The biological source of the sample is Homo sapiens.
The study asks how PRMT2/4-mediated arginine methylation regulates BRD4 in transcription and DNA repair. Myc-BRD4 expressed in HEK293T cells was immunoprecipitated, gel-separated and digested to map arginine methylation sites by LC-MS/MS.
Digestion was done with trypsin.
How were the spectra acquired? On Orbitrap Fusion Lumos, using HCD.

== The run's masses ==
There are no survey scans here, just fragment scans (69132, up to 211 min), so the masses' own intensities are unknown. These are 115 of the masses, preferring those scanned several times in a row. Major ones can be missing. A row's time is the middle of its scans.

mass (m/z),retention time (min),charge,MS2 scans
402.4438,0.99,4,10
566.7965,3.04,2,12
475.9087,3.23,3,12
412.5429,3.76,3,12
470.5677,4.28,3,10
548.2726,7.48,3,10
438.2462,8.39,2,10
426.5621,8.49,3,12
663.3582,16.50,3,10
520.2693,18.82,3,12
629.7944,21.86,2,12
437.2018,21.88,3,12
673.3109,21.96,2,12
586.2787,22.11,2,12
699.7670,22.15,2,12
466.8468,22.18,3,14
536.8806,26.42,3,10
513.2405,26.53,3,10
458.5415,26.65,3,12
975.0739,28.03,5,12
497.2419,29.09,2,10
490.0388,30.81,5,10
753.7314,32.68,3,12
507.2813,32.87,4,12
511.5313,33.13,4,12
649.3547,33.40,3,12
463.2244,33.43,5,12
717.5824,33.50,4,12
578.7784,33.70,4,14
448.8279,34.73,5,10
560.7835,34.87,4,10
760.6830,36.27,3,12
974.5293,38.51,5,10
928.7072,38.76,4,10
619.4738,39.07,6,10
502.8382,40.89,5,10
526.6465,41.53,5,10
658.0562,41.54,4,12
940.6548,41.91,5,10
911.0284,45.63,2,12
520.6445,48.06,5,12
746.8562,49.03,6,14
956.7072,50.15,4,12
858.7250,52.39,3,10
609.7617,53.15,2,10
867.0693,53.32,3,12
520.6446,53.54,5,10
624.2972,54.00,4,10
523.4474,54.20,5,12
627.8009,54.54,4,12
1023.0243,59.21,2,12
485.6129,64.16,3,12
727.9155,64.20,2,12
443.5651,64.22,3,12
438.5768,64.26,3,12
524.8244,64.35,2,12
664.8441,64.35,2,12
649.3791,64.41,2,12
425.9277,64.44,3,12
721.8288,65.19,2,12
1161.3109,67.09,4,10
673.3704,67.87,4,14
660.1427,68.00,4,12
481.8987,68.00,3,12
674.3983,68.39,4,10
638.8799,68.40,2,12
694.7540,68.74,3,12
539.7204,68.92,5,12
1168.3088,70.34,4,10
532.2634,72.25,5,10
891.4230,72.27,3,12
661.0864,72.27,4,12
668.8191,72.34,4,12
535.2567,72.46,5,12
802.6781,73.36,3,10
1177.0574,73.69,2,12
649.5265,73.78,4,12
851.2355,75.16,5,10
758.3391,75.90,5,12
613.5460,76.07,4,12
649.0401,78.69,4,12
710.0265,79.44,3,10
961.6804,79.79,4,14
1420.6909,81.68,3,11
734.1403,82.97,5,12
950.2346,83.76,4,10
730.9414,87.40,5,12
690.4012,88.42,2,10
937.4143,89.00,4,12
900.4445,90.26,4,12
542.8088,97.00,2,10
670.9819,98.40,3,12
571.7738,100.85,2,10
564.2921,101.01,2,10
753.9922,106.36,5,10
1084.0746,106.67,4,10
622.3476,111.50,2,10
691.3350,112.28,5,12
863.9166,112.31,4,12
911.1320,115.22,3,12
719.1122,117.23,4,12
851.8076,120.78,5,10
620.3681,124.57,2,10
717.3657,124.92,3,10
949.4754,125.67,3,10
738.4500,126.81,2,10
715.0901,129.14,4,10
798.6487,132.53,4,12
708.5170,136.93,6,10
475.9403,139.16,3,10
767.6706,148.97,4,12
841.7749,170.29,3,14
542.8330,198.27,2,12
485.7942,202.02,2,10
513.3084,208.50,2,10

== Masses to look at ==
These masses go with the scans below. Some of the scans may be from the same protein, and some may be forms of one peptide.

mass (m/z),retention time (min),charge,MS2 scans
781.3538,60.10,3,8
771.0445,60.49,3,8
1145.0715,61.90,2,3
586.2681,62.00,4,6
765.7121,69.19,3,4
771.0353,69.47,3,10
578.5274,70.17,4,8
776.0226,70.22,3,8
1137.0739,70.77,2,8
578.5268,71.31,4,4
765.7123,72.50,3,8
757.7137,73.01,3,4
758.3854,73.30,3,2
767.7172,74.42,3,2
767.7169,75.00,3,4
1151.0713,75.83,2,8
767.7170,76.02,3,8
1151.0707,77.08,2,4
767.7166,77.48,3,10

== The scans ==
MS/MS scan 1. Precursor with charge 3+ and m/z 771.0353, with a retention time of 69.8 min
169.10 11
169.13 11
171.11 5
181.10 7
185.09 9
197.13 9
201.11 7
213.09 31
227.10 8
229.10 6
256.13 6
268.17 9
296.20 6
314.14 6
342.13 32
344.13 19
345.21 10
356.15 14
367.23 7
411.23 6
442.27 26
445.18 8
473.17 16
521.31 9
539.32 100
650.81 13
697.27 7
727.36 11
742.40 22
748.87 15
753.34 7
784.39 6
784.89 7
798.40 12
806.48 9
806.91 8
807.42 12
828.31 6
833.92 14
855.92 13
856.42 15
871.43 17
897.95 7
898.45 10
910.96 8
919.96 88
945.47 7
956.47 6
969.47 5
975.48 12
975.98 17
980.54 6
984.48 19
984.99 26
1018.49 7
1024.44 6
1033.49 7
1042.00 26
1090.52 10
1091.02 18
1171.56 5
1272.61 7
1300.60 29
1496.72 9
Candidate sequences: no peptide assigned

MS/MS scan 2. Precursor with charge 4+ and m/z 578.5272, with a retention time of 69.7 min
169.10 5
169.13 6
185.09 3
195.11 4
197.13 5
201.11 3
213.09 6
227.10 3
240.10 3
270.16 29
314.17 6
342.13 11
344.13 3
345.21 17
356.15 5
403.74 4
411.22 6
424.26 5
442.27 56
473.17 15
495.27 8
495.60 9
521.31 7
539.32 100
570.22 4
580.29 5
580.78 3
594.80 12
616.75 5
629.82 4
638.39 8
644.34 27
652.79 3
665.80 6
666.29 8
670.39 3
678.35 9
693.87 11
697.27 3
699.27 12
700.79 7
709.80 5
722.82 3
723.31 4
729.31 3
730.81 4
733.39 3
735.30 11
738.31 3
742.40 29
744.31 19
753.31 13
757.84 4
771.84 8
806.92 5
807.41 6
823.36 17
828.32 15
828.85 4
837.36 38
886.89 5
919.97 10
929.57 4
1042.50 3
Candidate sequences: no reliable match

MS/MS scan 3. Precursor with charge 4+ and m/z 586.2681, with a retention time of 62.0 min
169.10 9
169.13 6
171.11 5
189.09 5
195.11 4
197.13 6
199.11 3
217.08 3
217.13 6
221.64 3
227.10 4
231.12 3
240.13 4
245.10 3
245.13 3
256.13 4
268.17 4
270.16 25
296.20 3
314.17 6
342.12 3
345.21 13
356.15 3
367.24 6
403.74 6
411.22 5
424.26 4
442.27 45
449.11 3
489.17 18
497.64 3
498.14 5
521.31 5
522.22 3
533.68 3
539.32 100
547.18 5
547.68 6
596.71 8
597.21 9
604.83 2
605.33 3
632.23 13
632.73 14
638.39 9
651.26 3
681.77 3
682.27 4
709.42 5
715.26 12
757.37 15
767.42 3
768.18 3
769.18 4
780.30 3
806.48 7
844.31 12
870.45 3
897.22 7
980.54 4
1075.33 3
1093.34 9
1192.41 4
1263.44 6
Candidate sequences: {"M[Oxidation]PDEPEEPVVAVSSPAVPPPTK + an iron(III) ion in place of three protons (+52.911 Da) (site open)": "probable, 90%"}
What each peak is: y_3+ 345.21, y_4+ 442.27, y_4++ 221.64, y_5+ 539.32, y_5++ 270.16, y_6+ 638.39, y_7+ 709.42, y_8+ 806.48, y_8++ 403.74, y_10+ 980.54, b_2+ 245.10, b_4+ 489.17, b_6+ 715.26, b_7+ 897.22, b_9+ 1093.34, b_10+ 1192.41, b_11+ 1263.44, y_4-H2O+ 424.26, y_5-H2O+ 521.31, b_5-CH4SO+ 522.22, b_6-CH4SO+ 651.26, b_9-H2O+ 1075.33, internal-PA 169.10, internal-PV-CO 169.13, internal-VA 171.11, internal-PP 195.11, internal-PV 197.13, internal-PT 199.11, internal-EP 227.10, internal-SPA 256.13, internal-PAV 268.17, internal-PVV 296.20, internal-EPE 356.15, internal-PVVA 367.24

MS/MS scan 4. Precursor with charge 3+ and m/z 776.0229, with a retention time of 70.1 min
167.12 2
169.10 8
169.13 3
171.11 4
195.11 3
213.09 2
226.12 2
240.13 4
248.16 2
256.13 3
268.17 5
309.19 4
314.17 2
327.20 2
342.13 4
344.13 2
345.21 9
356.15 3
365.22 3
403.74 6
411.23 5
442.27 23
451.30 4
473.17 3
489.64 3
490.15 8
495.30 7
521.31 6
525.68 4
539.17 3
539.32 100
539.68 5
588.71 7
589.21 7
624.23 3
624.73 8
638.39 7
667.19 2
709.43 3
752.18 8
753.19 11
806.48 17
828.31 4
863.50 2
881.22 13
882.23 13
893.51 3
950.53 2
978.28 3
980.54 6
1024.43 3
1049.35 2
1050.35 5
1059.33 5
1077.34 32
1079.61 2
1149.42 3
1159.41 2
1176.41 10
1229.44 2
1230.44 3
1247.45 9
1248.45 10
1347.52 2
Against scan 3, the neutral mass is about 16.00 Da lighter. The peaks in common include scan 3's y_3+, y_4+, y_5+, y_6+, y_7+, y_8+, y_8++ and y_10+. Moved by the same mass: that scan's b_4+ to 473.17, b_7+ to 881.22, b_9+ to 1077.34, b_10+ to 1176.41, b_11+ to 1247.45.
Candidate sequences: {"MPDEPEEPVVAVSSPAVPPPTK and an iron(III) ion in place of three protons (+52.911 Da), position not fixed by the fragments": "probable, 90%"}
What each peak is: y_2+ 248.16, y_3+ 345.21, y_4+ 442.27, y_5+ 539.32, y_6+ 638.39, y_7+ 709.43, y_8+ 806.48, y_8++ 403.74, y_9+ 893.51, y_10+ 980.54, y_11+ 1079.61, b_3+ 344.13, b_4+ 473.17, b_6+ 752.18, b_7+ 881.22, b_8+ 978.28, b_9+ 1077.34, b_10+ 1176.41, b_11+ 1247.45, y_3-H2O+ 327.20, y_5-H2O+ 521.31, b_9-H2O+ 1059.33, b_11-H2O+ 1229.44, a_9+ 1049.35, internal-PP-CO 167.12, internal-PA 169.10, internal-VA 171.11, internal-PP 195.11, internal-PD 213.09, internal-SPA 256.13, internal-PAV 268.17, internal-PDE 342.13, internal-PAVP 365.22, b_7+ isotope 882.23, b_11-H2O+ isotope 1230.44, b_11+ isotope 1248.45

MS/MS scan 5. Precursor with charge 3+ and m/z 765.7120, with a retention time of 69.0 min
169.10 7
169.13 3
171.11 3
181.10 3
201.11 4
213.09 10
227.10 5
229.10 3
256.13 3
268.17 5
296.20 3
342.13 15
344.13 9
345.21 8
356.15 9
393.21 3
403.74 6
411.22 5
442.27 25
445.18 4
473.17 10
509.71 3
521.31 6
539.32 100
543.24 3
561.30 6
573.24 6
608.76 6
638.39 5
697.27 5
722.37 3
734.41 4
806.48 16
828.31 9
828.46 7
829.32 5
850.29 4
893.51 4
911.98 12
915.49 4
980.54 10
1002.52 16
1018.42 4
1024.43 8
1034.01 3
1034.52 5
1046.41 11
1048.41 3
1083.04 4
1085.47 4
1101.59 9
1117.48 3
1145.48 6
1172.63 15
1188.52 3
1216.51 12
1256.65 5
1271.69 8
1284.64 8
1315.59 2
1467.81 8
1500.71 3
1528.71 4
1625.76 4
Candidate sequences: no peptide assigned

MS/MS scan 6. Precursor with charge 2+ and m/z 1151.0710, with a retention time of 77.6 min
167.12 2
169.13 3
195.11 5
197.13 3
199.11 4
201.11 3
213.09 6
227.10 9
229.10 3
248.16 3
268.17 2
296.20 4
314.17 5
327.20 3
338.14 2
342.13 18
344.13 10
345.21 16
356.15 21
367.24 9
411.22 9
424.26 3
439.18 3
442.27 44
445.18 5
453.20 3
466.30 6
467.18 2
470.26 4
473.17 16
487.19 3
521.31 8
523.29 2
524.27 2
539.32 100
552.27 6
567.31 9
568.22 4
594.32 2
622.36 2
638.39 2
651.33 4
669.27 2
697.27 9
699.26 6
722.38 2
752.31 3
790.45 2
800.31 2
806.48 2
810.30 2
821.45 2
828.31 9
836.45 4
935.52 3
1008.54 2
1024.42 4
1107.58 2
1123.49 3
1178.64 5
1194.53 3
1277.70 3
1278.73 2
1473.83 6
Candidate sequences: {"MPDEPEEPVVAVSS[Formyl]PAVPPPTK": "possible, 45%", "MPDEPEEPVVAVS[Formyl]SPAVPPPTK": "possible, 40%"}
What each peak is (top candidate): y_2+ 248.16, y_3+ 345.21, y_4+ 442.27, y_5+ 539.32, y_6+ 638.39, y_8+ 806.48, y_10+ 1008.54, y_11+ 1107.58, y_12+ 1178.64, y_13+ 1277.70, y_15+ 1473.83, b_2+ 229.10, b_3+ 344.13, b_4+ 473.17, b_6+ 699.26, b_7+ 828.31, b_9+ 1024.42, b_10+ 1123.49, b_11+ 1194.53, y_3-H2O+ 327.20, y_4-H2O+ 424.26, y_5-H2O+ 521.31, b_7-H2O+ 810.30, a_2+ 201.11, a_4+ 445.18, internal-PP-CO 167.12, internal-PV-CO 169.13, internal-PP 195.11, internal-PV 197.13, internal-PT 199.11, internal-PD 213.09, internal-EP 227.10, internal-PAV 268.17, internal-PVV 296.20, internal-EPE-H2O 338.14, internal-PDE 342.13, internal-EPE 356.15, internal-PVVA 367.24, internal-PDEP 439.18, internal-PEEP 453.20, internal-PVVAV 466.30, internal-PEEPV 552.27, internal-PDEPE 568.22, internal-PEEPVV 651.33, internal-PDEPEE 697.27

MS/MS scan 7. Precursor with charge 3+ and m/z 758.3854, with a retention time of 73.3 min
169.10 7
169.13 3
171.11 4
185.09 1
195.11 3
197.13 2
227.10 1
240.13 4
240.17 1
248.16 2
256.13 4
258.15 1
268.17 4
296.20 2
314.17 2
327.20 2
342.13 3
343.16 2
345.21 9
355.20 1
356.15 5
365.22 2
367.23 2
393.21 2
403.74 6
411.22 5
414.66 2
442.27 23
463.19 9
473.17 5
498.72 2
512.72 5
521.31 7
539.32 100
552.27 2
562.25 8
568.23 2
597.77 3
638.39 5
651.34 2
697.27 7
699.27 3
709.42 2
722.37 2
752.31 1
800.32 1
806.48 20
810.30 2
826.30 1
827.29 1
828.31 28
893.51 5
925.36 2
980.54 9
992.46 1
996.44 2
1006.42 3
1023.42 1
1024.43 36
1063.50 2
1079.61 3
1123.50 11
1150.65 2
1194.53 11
Relative to scan 4, this peptide measures about 52.91 Da lighter. Recurring here: that scan's y_5+, y_6+, y_7+, y_8+, y_8++, y_9+, y_10+ and y_11+. Moved by the same mass: scan 4's b_6+ to 699.27, b_7+ to 828.31, b_8+ to 925.36, b_9+ to 1024.43, b_10+ to 1123.50.
Candidate sequences: {"MPDEPEEPVVAVSSPAVPPPTK": "probable, 90%", "PMDEPEEPVVAVSSPAVPPPTK": "unlikely, 10%"}
What each peak is (top candidate): y_2+ 248.16, y_3+ 345.21, y_4+ 442.27, y_5+ 539.32, y_6+ 638.39, y_7+ 709.42, y_8+ 806.48, y_8++ 403.74, y_9+ 893.51, y_10+ 980.54, y_11+ 1079.61, y_12+ 1150.65, b_4+ 473.17, b_6+ 699.27, b_7+ 828.31, b_8+ 925.36, b_9+ 1024.43, b_10+ 1123.50, b_11+ 1194.53, y_3-H2O+ 327.20, y_5-H2O+ 521.31, b_7-H2O+ 810.30, b_9-H2O+ 1006.42, a_9+ 996.44, internal-PA 169.10, internal-PV-CO 169.13, internal-VA 171.11, internal-SP 185.09, internal-PP 195.11, internal-PV 197.13, internal-EP 227.10, internal-AVS-H2O 240.13, internal-SPA 256.13, internal-AVS 258.15, internal-PAV 268.17, internal-PVV 296.20, internal-PDE 342.13, internal-SSPA 343.16, internal-SPAV 355.20, internal-EPE 356.15, internal-PAVP 365.22, internal-PVVA 367.23, internal-PPPT 393.21, internal-PEEPV 552.27, internal-PDEPE 568.23, internal-PEEPVV 651.34, internal-PDEPEE 697.27

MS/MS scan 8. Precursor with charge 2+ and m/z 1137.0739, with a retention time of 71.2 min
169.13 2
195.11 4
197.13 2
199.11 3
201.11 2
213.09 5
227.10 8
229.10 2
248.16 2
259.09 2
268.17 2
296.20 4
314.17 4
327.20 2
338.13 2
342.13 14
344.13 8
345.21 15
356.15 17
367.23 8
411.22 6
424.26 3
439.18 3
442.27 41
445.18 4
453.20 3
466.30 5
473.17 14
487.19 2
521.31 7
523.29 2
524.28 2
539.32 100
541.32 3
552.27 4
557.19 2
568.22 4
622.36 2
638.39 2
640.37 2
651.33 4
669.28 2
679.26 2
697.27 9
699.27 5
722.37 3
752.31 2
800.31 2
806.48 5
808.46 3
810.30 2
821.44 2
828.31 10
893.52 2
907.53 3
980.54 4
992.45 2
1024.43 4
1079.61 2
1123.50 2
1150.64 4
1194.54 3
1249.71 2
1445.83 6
Same neutral mass as scan 7, at another charge, but 2 min earlier. Shared peaks include that scan's y_3+, y_4+, y_5+, y_6+, y_8+, y_10+, y_11+ and y_12+.
Candidate sequences: {"MPDEPEEPVVAVSSPAVPPPTK": "confident, 99%"}
What each peak is: y_2+ 248.16, y_3+ 345.21, y_4+ 442.27, y_5+ 539.32, y_6+ 638.39, y_8+ 806.48, y_10+ 980.54, y_11+ 1079.61, y_12+ 1150.64, y_13+ 1249.71, y_15+ 1445.83, b_2+ 229.10, b_3+ 344.13, b_4+ 473.17, b_6+ 699.27, b_7+ 828.31, b_9+ 1024.43, b_10+ 1123.50, b_11+ 1194.54, y_3-H2O+ 327.20, y_4-H2O+ 424.26, y_5-H2O+ 521.31, b_7-H2O+ 810.30, a_2+ 201.11, a_4+ 445.18, a_7+ 800.31, internal-PV-CO 169.13, internal-PP 195.11, internal-PV 197.13, internal-PT 199.11, internal-PD 213.09, internal-EP 227.10, internal-EE 259.09, internal-PAV 268.17, internal-PVV 296.20, internal-EPE-H2O 338.13, internal-PDE 342.13, internal-EPE 356.15, internal-PVVA 367.23, internal-PDEP 439.18, internal-PEEP 453.20, internal-PVVAV 466.30, internal-PEEPV 552.27, internal-PDEPE 568.22, internal-PEEPVV 651.33, internal-PDEPEE 697.27

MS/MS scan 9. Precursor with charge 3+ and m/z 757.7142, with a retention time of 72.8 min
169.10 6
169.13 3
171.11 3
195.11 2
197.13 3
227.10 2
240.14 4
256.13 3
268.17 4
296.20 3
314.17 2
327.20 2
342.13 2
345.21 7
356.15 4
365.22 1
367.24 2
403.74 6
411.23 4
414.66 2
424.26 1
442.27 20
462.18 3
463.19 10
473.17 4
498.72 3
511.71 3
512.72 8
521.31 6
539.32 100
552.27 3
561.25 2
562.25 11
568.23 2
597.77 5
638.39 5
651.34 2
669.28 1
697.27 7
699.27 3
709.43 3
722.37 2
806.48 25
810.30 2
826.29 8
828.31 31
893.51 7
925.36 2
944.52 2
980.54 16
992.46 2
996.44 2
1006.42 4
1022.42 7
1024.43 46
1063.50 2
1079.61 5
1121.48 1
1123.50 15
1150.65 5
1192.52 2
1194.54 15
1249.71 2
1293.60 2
Candidate sequences: {"M[Oxidation]PD[Dehydrated]EPEEPVVAVSSPAVPPPTK": "unlikely, 35%", "M[Oxidation]PDE[Dehydrated]PEEPVVAVSSPAVPPPTK": "unlikely, 15%", "M[Oxidation]PDEPE[Dehydrated]EPVVAVSSPAVPPPTK": "unlikely, 15%", "M[Oxidation]PDEPEE[Dehydrated]PVVAVSSPAVPPPTK": "unlikely, 15%"}
What each peak is (top candidate): y_3+ 345.21, y_4+ 442.27, y_5+ 539.32, y_6+ 638.39, y_7+ 709.43, y_8+ 806.48, y_8++ 403.74, y_9+ 893.51, y_10+ 980.54, y_11+ 1079.61, y_12+ 1150.65, y_13+ 1249.71, b_7+ 826.29, b_9+ 1022.42, b_10+ 1121.48, b_11+ 1192.52, y_3-H2O+ 327.20, y_4-H2O+ 424.26, y_5-H2O+ 521.31, internal-PA 169.10, internal-PV-CO 169.13, internal-VA 171.11, internal-PP 195.11, internal-PV 197.13, internal-EP 227.10, internal-SPA 256.13, internal-PAV 268.17, internal-PVV 296.20, internal-EPE 356.15, internal-PAVP 365.22, internal-PVVA 367.24, internal-PEEPV 552.27, internal-PEEPVV 651.34

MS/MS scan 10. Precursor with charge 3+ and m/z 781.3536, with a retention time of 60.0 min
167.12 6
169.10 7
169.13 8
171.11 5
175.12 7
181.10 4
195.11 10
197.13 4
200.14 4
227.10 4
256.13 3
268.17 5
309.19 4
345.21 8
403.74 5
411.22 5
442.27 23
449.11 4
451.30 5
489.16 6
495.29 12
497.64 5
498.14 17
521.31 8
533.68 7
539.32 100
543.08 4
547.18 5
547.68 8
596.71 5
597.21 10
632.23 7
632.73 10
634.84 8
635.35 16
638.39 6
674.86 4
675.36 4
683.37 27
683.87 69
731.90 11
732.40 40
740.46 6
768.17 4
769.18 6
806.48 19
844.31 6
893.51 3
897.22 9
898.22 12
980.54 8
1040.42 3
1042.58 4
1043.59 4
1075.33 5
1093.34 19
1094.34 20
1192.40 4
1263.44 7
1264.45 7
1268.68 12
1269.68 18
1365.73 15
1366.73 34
Same neutral mass as scan 3, at another charge, but 2 min earlier. A modification may sit on another residue here, which would move the fragments between the two sites. Shared peaks include scan 3's b_11+, y_3+, y_4+, y_5+, y_6+, y_8+, y_8++ and y_10+.
Candidate sequences: {"M[Oxidation]PDEPEEPVVAVSSPAVPPPTK, carrying an iron(III) ion in place of three protons (+52.911 Da) at an undetermined site": "probable, 90%"}
What each peak is: y_3+ 345.21, y_4+ 442.27, y_5+ 539.32, y_6+ 638.39, y_8+ 806.48, y_8++ 403.74, y_9+ 893.51, y_10+ 980.54, b_4+ 489.16, b_6+ 768.17, b_7+ 897.22, b_9+ 1093.34, b_10+ 1192.40, b_11+ 1263.44, y_5-H2O+ 521.31, b_2-CH4SO+ 181.10, b_9-H2O+ 1075.33, internal-SPA 256.13, internal-PAV 268.17, b_9+ isotope 1094.34, b_11+ isotope 1264.45

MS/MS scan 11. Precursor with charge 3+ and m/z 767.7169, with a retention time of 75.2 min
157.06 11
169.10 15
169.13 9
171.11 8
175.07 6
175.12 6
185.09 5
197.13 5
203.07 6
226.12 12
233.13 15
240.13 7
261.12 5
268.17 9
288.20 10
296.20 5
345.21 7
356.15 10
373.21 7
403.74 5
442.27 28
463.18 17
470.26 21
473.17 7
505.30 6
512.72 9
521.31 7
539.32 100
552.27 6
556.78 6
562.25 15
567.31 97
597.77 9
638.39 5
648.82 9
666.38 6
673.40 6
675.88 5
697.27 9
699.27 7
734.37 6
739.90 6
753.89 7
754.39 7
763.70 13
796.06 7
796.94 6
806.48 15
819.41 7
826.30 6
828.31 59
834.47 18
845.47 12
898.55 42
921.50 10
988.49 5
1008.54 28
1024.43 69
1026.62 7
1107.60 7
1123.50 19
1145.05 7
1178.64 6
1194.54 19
Compared with scan 7, this peptide measures about 27.99 Da heavier. Shared peaks include scan 7's b_10+, b_11+, y_3+, y_4+, y_5+, y_6+, y_8+ and y_8++. Shifted by that mass: scan 7's y_9+ to 921.50, y_10+ to 1008.54, y_11+ to 1107.60, y_12+ to 1178.64.
Candidate sequences: {"MPDEPEEPVVAVSS[Formyl]PAVPPPTK": "probable, 85%"}
What each peak is: y_3+ 345.21, y_4+ 442.27, y_5+ 539.32, y_6+ 638.39, y_8+ 806.48, y_8++ 403.74, y_9+ 921.50, y_10+ 1008.54, y_11+ 1107.60, y_12+ 1178.64, b_4+ 473.17, b_6+ 699.27, b_7+ 828.31, b_9+ 1024.43, b_10+ 1123.50, b_11+ 1194.54, y_5-H2O+ 521.31, internal-PA 169.10, internal-PV-CO 169.13, internal-VA 171.11, internal-SS[Formyl]-CO 175.07, internal-PV 197.13, internal-SS[Formyl] 203.07, internal-PAV 268.17, internal-PVV 296.20, internal-EPE 356.15, internal-PEEPV 552.27, internal-PDEPEE 697.27

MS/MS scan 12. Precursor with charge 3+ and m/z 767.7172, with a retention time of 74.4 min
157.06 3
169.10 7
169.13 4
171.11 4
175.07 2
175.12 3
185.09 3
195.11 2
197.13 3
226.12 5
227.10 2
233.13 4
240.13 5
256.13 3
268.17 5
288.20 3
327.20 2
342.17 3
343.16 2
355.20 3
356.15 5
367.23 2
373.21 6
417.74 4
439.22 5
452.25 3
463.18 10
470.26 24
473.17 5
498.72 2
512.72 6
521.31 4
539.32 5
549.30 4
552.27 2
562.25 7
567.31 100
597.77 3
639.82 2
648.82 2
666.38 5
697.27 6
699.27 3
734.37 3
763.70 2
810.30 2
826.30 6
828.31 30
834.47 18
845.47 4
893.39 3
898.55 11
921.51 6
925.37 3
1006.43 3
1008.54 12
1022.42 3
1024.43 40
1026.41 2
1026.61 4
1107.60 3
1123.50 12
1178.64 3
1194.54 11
The same precursor as scan 11. A modification may sit on another residue here, which would move the fragments between the two sites. The peaks in common include scan 11's b_7+, b_9+, b_10+, b_11+, y_9+, y_10+, y_11+ and y_12+.
Candidate sequences: {"MPDEPEEPVVAVSSPAVPPPT[Formyl]K": "likely, 70%", "MPDEPEEPVVAVSSPAVPPPTK[Formyl]": "unlikely, 15%"}
What each peak is (top candidate): y_3+ 373.21, y_4+ 470.26, y_5+ 567.31, y_6+ 666.38, y_8+ 834.47, y_8++ 417.74, y_9+ 921.51, y_10+ 1008.54, y_11+ 1107.60, y_12+ 1178.64, b_4+ 473.17, b_6+ 699.27, b_7+ 828.31, b_8+ 925.37, b_9+ 1024.43, b_10+ 1123.50, b_11+ 1194.54, y_3-H2O+ 355.20, y_4-H2O+ 452.25, y_5-H2O+ 549.30, b_7-H2O+ 810.30, b_9-H2O+ 1006.43, internal-SS-H2O 157.06, internal-PA 169.10, internal-PV-CO 169.13, internal-VA 171.11, internal-SS 175.07, internal-SP 185.09, internal-PP 195.11, internal-PV 197.13, internal-EP 227.10, internal-SPA 256.13, internal-PAV 268.17, internal-SSPA 343.16, internal-EPE 356.15, internal-PVVA 367.23, internal-PEEPV 552.27, internal-PDEPEE 697.27

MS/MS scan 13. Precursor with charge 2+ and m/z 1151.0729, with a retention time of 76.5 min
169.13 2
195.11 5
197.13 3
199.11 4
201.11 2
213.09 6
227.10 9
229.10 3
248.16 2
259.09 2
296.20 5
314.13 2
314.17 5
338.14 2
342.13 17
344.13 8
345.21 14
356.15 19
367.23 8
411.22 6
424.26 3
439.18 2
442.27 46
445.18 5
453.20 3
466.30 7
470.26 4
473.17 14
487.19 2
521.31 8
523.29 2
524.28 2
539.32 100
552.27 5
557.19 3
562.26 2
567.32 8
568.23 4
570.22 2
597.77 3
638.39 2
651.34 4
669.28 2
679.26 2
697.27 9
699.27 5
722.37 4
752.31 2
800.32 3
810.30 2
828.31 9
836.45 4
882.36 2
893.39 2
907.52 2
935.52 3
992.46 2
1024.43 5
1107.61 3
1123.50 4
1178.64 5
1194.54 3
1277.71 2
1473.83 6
Candidate sequences: {"MPDEPEEPVVAVSS[Formyl]PAVPPPTK": "possible, 45%", "MPDEPEEPVVAVS[Formyl]SPAVPPPTK": "possible, 40%"}
What each peak is (top candidate): y_2+ 248.16, y_3+ 345.21, y_4+ 442.27, y_5+ 539.32, y_6+ 638.39, y_11+ 1107.61, y_12+ 1178.64, y_13+ 1277.71, y_15+ 1473.83, b_2+ 229.10, b_3+ 344.13, b_4+ 473.17, b_5+ 570.22, b_6+ 699.27, b_7+ 828.31, b_9+ 1024.43, b_10+ 1123.50, b_11+ 1194.54, y_4-H2O+ 424.26, y_5-H2O+ 521.31, b_7-H2O+ 810.30, a_2+ 201.11, a_4+ 445.18, a_7+ 800.32, internal-PV-CO 169.13, internal-PP 195.11, internal-PV 197.13, internal-PT 199.11, internal-PD 213.09, internal-EP 227.10, internal-EE 259.09, internal-PVV 296.20, internal-EPE-H2O 338.14, internal-PDE 342.13, internal-EPE 356.15, internal-PVVA 367.23, internal-PDEP 439.18, internal-PEEP 453.20, internal-PVVAV 466.30, internal-PEEPV 552.27, internal-PDEPE 568.23, internal-PEEPVV 651.34, internal-PDEPEE 697.27

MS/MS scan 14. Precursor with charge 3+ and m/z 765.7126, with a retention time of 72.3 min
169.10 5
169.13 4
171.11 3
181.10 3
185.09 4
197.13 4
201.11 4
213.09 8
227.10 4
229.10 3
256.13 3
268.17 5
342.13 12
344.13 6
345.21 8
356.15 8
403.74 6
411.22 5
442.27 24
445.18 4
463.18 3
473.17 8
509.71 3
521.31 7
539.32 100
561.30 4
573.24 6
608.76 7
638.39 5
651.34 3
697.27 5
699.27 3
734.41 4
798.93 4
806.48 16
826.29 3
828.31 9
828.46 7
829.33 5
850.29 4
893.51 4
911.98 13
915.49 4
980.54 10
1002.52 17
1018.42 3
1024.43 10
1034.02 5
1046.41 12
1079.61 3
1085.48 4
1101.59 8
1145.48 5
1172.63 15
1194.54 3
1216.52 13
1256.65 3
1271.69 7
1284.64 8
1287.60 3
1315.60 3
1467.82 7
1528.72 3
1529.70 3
Candidate sequences: no peptide assigned

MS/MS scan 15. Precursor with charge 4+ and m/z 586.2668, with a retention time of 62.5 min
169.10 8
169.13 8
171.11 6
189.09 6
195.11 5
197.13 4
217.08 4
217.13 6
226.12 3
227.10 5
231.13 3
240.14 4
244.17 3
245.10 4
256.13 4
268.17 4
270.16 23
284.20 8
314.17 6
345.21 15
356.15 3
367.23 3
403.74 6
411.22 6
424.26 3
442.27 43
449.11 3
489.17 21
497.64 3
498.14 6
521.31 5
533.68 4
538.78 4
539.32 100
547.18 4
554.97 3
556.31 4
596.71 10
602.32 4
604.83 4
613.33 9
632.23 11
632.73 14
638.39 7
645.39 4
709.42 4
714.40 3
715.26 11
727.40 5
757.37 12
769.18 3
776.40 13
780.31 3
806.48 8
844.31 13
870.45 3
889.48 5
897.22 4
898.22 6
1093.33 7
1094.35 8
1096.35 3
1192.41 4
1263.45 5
Same neutral mass as scan 10, in a different charge state, but 3 min later. The peaks in common include that scan's b_10+, b_11+, y_3+, y_4+, y_5+, y_6+, y_8+ and y_8++.
Candidate sequences: {"M[Oxidation]PDEPEEPVVAVSSPAVPPPTK with an iron(III) ion in place of three protons (+52.911 Da); the site is not settled": "probable, 90%"}
What each peak is: y_3+ 345.21, y_4+ 442.27, y_5+ 539.32, y_5++ 270.16, y_6+ 638.39, y_7+ 709.42, y_8+ 806.48, y_8++ 403.74, b_2+ 245.10, b_4+ 489.17, b_7+ 897.22, b_9+ 1093.33, b_10+ 1192.41, b_11+ 1263.45, y_4-H2O+ 424.26, y_5-H2O+ 521.31, internal-PA 169.10, internal-PV-CO 169.13, internal-VA 171.11, internal-PP 195.11, internal-PV 197.13, internal-EP 227.10, internal-SPA 256.13, internal-PAV 268.17, internal-PVVA 367.23, b_9+ isotope 1094.35

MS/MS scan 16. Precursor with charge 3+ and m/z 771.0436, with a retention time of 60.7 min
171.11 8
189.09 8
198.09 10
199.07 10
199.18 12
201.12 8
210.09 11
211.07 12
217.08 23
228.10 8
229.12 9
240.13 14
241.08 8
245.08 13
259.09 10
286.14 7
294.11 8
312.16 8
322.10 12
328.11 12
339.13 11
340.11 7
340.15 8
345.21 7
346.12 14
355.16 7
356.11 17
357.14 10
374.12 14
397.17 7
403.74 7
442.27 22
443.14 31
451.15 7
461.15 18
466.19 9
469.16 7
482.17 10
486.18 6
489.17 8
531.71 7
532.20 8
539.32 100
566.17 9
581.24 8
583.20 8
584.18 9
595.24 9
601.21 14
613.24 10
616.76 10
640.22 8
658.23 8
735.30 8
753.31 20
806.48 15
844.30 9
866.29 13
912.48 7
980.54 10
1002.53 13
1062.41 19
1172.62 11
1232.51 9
Candidate sequences: {"M[Oxidation]PDEPEEPVVAVSSPAVPPPTK plus a sodium ion in place of a proton (+21.982 Da), site not determined": "possible, 40%"}
What each peak is: y_3+ 345.21, y_4+ 442.27, y_5+ 539.32, y_8+ 806.48, y_8++ 403.74, y_10+ 980.54, b_4+ 489.17, b_7+ 866.29, b_9+ 1062.41, b_11+ 1232.51

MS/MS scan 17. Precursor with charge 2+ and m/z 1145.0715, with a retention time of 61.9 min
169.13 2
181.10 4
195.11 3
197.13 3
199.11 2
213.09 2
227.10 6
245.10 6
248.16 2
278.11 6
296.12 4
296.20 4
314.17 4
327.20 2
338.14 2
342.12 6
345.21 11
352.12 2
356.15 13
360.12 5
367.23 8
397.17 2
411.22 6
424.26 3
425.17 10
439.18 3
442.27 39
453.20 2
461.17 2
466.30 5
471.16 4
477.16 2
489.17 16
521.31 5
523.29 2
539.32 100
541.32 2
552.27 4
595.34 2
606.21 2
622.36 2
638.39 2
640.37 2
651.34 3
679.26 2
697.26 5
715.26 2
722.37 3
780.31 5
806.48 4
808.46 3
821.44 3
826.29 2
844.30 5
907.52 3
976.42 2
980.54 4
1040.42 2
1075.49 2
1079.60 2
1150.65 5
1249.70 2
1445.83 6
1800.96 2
Relative to scan 7, this peptide measures about 15.99 Da heavier. Shared peaks include scan 7's y_3+, y_4+, y_5+, y_6+, y_8+, y_10+, y_11+ and y_12+. Moved by the same mass: scan 7's b_4+ to 489.17, b_6+ to 715.26, b_7+ to 844.30, b_9+ to 1040.42.
Candidate sequences: {"M[Oxidation]PDEPEEPVVAVSSPAVPPPTK": "confident, 99%"}
What each peak is: y_2+ 248.16, y_3+ 345.21, y_4+ 442.27, y_5+ 539.32, y_6+ 638.39, y_8+ 806.48, y_10+ 980.54, y_11+ 1079.60, y_12+ 1150.65, y_13+ 1249.70, y_15+ 1445.83, y_18+ 1800.96, b_2+ 245.10, b_3+ 360.12, b_4+ 489.17, b_6+ 715.26, b_7+ 844.30, b_9+ 1040.42, y_3-H2O+ 327.20, y_4-H2O+ 424.26, y_5-H2O+ 521.31, b_2-CH4SO+ 181.10, b_3-CH4SO+ 296.12, b_4-CH4SO+ 425.17, b_4-H2O+ 471.16, b_7-CH4SO+ 780.31, b_7-H2O+ 826.29, b_9-CH4SO+ 976.42, b_10-CH4SO+ 1075.49, a_4+ 461.17, internal-PV-CO 169.13, internal-PP 195.11, internal-PV 197.13, internal-PT 199.11, internal-PD 213.09, internal-EP 227.10, internal-PVV 296.20, internal-EPE-H2O 338.14, internal-EPE 356.15, internal-PVVA 367.23, internal-PDEP 439.18, internal-PEEP 453.20, internal-PVVAV 466.30, internal-PEEPV 552.27, internal-PEEPVV 651.34, internal-PDEPEE 697.26

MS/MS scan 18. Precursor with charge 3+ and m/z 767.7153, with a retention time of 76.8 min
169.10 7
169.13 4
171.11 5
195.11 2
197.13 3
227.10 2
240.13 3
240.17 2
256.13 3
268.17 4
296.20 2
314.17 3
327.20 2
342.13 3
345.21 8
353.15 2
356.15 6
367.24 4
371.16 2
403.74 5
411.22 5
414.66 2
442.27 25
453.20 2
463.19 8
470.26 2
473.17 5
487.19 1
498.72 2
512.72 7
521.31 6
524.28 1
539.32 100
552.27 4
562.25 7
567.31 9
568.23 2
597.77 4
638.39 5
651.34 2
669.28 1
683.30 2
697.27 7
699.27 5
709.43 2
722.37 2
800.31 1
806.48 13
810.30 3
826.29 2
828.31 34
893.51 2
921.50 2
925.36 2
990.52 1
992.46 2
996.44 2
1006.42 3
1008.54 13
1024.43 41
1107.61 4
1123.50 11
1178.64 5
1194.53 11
Candidate sequences: {"MPDEPEEPVVAVSS[Formyl]PAVPPPTK": "possible, 45%", "MPDEPEEPVVAVS[Formyl]SPAVPPPTK": "possible, 40%"}
What each peak is (top candidate): y_3+ 345.21, y_4+ 442.27, y_5+ 539.32, y_6+ 638.39, y_7+ 709.43, y_8+ 806.48, y_8++ 403.74, y_9+ 921.50, y_10+ 1008.54, y_11+ 1107.61, y_12+ 1178.64, b_4+ 473.17, b_6+ 699.27, b_7+ 828.31, b_8+ 925.36, b_9+ 1024.43, b_10+ 1123.50, b_11+ 1194.53, y_3-H2O+ 327.20, y_5-H2O+ 521.31, y_10-H2O+ 990.52, b_7-H2O+ 810.30, b_9-H2O+ 1006.42, a_7+ 800.31, a_9+ 996.44, internal-PA 169.10, internal-PV-CO 169.13, internal-VA 171.11, internal-PP 195.11, internal-PV 197.13, internal-EP 227.10, internal-PAV 268.17, internal-PVV 296.20, internal-PDE 342.13, internal-EPE 356.15, internal-PVVA 367.24, internal-SS[Formyl]PA 371.16, internal-PEEP 453.20, internal-PEEPV 552.27, internal-PDEPE 568.23, internal-PEEPVV 651.34, internal-PDEPEE 697.27

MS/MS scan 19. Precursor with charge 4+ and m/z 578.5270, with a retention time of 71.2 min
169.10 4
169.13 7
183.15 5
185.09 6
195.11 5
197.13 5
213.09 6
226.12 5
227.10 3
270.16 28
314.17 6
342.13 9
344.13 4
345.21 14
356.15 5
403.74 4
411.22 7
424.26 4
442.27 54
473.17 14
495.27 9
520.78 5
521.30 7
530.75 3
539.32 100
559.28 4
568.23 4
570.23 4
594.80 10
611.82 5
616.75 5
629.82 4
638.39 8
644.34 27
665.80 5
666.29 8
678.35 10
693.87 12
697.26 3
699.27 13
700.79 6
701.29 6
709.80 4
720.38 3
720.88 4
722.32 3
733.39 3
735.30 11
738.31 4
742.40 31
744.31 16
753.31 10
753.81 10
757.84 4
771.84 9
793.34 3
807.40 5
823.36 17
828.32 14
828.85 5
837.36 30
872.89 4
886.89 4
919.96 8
Candidate sequences: not identified

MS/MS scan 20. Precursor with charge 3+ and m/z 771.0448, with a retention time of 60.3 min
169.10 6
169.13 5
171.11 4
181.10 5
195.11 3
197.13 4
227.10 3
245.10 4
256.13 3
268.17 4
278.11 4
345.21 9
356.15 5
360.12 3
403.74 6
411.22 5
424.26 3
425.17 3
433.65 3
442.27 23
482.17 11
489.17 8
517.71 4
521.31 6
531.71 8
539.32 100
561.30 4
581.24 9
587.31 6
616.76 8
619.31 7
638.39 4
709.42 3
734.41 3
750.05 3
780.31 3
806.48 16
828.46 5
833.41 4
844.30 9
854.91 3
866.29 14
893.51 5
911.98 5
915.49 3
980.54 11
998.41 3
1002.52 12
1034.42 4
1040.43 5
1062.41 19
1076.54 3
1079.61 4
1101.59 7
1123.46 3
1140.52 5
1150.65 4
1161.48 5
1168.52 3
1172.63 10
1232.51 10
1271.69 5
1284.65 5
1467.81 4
Candidate sequences: unidentified

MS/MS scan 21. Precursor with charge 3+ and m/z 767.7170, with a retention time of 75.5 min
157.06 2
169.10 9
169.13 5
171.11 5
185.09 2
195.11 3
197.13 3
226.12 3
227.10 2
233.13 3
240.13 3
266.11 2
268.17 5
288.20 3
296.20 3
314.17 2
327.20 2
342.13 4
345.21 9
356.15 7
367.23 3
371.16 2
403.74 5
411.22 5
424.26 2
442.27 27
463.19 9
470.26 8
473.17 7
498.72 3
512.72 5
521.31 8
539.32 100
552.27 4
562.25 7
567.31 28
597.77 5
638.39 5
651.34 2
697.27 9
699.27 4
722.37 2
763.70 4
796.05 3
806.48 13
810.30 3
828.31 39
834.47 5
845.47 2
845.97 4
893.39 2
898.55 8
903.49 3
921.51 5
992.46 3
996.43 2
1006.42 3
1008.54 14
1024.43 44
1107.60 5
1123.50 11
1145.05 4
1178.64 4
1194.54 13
The same precursor as scan 11 and at about the same time. The peaks in common include that scan's y_5+, y_6+, y_8+, y_8++, y_9+, y_10+, y_11+ and y_12+.
Candidate sequences: {"MPDEPEEPVVAVSS[Formyl]PAVPPPTK": "probable, 85%"}
What each peak is: y_3+ 345.21, y_4+ 442.27, y_5+ 539.32, y_6+ 638.39, y_8+ 806.48, y_8++ 403.74, y_9+ 921.51, y_10+ 1008.54, y_11+ 1107.60, y_12+ 1178.64, b_4+ 473.17, b_6+ 699.27, b_7+ 828.31, b_9+ 1024.43, b_10+ 1123.50, b_11+ 1194.54, y_3-H2O+ 327.20, y_4-H2O+ 424.26, y_5-H2O+ 521.31, y_9-H2O+ 903.49, b_7-H2O+ 810.30, b_9-H2O+ 1006.42, a_9+ 996.43, internal-PA 169.10, internal-PV-CO 169.13, internal-VA 171.11, internal-PP 195.11, internal-PV 197.13, internal-EP 227.10, internal-PAV 268.17, internal-PVV 296.20, internal-PDE 342.13, internal-EPE 356.15, internal-PVVA 367.23, internal-SS[Formyl]PA 371.16, internal-PEEPV 552.27, internal-PEEPVV 651.34, internal-PDEPEE 697.27

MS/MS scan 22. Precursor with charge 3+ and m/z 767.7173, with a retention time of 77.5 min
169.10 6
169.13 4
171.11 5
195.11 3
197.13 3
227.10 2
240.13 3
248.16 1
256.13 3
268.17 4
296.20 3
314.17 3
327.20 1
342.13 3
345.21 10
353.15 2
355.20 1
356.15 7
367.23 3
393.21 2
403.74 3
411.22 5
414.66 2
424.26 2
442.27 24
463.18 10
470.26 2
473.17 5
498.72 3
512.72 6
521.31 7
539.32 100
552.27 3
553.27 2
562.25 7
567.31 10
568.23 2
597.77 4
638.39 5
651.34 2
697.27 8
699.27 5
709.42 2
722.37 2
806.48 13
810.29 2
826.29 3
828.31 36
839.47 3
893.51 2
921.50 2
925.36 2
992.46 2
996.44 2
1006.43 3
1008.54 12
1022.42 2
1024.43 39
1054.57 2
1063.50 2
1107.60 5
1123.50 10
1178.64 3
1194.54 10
Candidate sequences: {"MPDEPEEPVVAVSS[Formyl]PAVPPPTK": "possible, 45%", "MPDEPEEPVVAVS[Formyl]SPAVPPPTK": "unlikely, 30%", "PMDEPEEPVVAVSS[Formyl]PAVPPPTK": "unlikely, 10%"}
What each peak is (top candidate): y_2+ 248.16, y_3+ 345.21, y_4+ 442.27, y_5+ 539.32, y_6+ 638.39, y_7+ 709.42, y_8+ 806.48, y_8++ 403.74, y_9+ 921.50, y_10+ 1008.54, y_11+ 1107.60, y_12+ 1178.64, b_4+ 473.17, b_6+ 699.27, b_7+ 828.31, b_8+ 925.36, b_9+ 1024.43, b_10+ 1123.50, b_11+ 1194.54, y_3-H2O+ 327.20, y_4-H2O+ 424.26, y_5-H2O+ 521.31, b_7-H2O+ 810.29, b_9-H2O+ 1006.43, a_9+ 996.44, internal-PA 169.10, internal-PV-CO 169.13, internal-VA 171.11, internal-PP 195.11, internal-PV 197.13, internal-EP 227.10, internal-PAV 268.17, internal-PVV 296.20, internal-PDE 342.13, internal-EPE 356.15, internal-PVVA 367.23, internal-PPPT 393.21, internal-PEEPV 552.27, internal-PDEPE 568.23, internal-PEEPVV 651.34, internal-PDEPEE 697.27

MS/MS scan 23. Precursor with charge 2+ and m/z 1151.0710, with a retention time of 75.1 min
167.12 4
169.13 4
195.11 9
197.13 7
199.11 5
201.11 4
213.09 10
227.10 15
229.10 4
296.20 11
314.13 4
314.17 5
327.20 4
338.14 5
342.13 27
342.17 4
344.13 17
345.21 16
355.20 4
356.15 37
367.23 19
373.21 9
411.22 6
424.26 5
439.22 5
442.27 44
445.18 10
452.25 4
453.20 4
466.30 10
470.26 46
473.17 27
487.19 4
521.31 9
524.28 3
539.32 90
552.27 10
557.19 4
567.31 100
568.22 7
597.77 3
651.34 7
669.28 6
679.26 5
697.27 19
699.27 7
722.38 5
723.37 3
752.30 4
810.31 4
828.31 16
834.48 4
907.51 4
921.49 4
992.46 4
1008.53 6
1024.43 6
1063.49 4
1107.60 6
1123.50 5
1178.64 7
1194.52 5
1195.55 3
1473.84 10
Same neutral mass as scan 11, in a different charge state and at about the same time. A modification may sit on another residue here, which would move the fragments between the two sites. The peaks in common include scan 11's b_7+, b_9+, b_10+, b_11+, y_9+, y_10+, y_11+ and y_12+.
Candidate sequences: {"MPDEPEEPVVAVSSPAVPPPTK[Formyl]": "likely, 75%", "MPDEPEEPVVAVSS[Formyl]PAVPPPTK": "unlikely, 10%"}
What each peak is (top candidate): y_3+ 373.21, y_4+ 470.26, y_5+ 567.31, y_8+ 834.48, y_9+ 921.49, y_10+ 1008.53, y_11+ 1107.60, y_12+ 1178.64, y_15+ 1473.84, b_2+ 229.10, b_3+ 344.13, b_4+ 473.17, b_6+ 699.27, b_7+ 828.31, b_9+ 1024.43, b_10+ 1123.50, b_11+ 1194.52, y_3-H2O+ 355.20, y_4-H2O+ 452.25, b_7-H2O+ 810.31, a_2+ 201.11, a_4+ 445.18, internal-PVV 296.20, internal-EPE-H2O 338.14, internal-PDE 342.13, internal-EPE 356.15, internal-PVVA 367.23, internal-PEEP 453.20, internal-PVVAV 466.30, internal-PEEPV 552.27, internal-PDEPE 568.22, internal-PEEPVV 651.34, internal-PDEPEE 697.27

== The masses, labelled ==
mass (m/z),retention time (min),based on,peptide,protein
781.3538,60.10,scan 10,M[Oxidation]PDEPEEPVVAVSSPAVPPPTK + an iron(III) ion in place of three protons (+52.911 Da) (site open),BRD4
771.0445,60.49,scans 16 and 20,"M[Oxidation]PDEPEEPVVAVSSPAVPPPTK and a sodium ion in place of a proton (+21.982 Da), position not fixed by the fragments (only a guess)","BRD4, if the peptide is right"
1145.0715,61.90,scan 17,M[Oxidation]PDEPEEPVVAVSSPAVPPPTK,BRD4
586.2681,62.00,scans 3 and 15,"M[Oxidation]PDEPEEPVVAVSSPAVPPPTK, carrying an iron(III) ion in place of three protons (+52.911 Da) at an undetermined site",BRD4
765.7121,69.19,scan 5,unknown,-
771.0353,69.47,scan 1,unknown,-
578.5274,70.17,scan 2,unknown,-
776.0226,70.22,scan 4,MPDEPEEPVVAVSSPAVPPPTK + an iron(III) ion in place of three protons (+52.911 Da) (site open),BRD4
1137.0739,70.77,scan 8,MPDEPEEPVVAVSSPAVPPPTK,BRD4
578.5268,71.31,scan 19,unknown,-
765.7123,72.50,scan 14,unknown,-
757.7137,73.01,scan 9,M[Oxidation]PD[Dehydrated]EPEEPVVAVSSPAVPPPTK (site uncertain),BRD4
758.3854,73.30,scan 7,MPDEPEEPVVAVSSPAVPPPTK,BRD4
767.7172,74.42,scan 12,MPDEPEEPVVAVSSPAVPPPT[Formyl]K (site uncertain),BRD4
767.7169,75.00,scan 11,MPDEPEEPVVAVSS[Formyl]PAVPPPTK,BRD4
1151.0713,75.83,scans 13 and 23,MPDEPEEPVVAVSSPAVPPPTK[Formyl] (uncertain),"BRD4, if the peptide is right"
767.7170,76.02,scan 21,MPDEPEEPVVAVSS[Formyl]PAVPPPTK,BRD4
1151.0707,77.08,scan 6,MPDEPEEPVVAVSS[Formyl]PAVPPPTK (site uncertain),BRD4
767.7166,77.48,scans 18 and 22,MPDEPEEPVVAVSS[Formyl]PAVPPPTK (only a guess),"BRD4, if the peptide is right"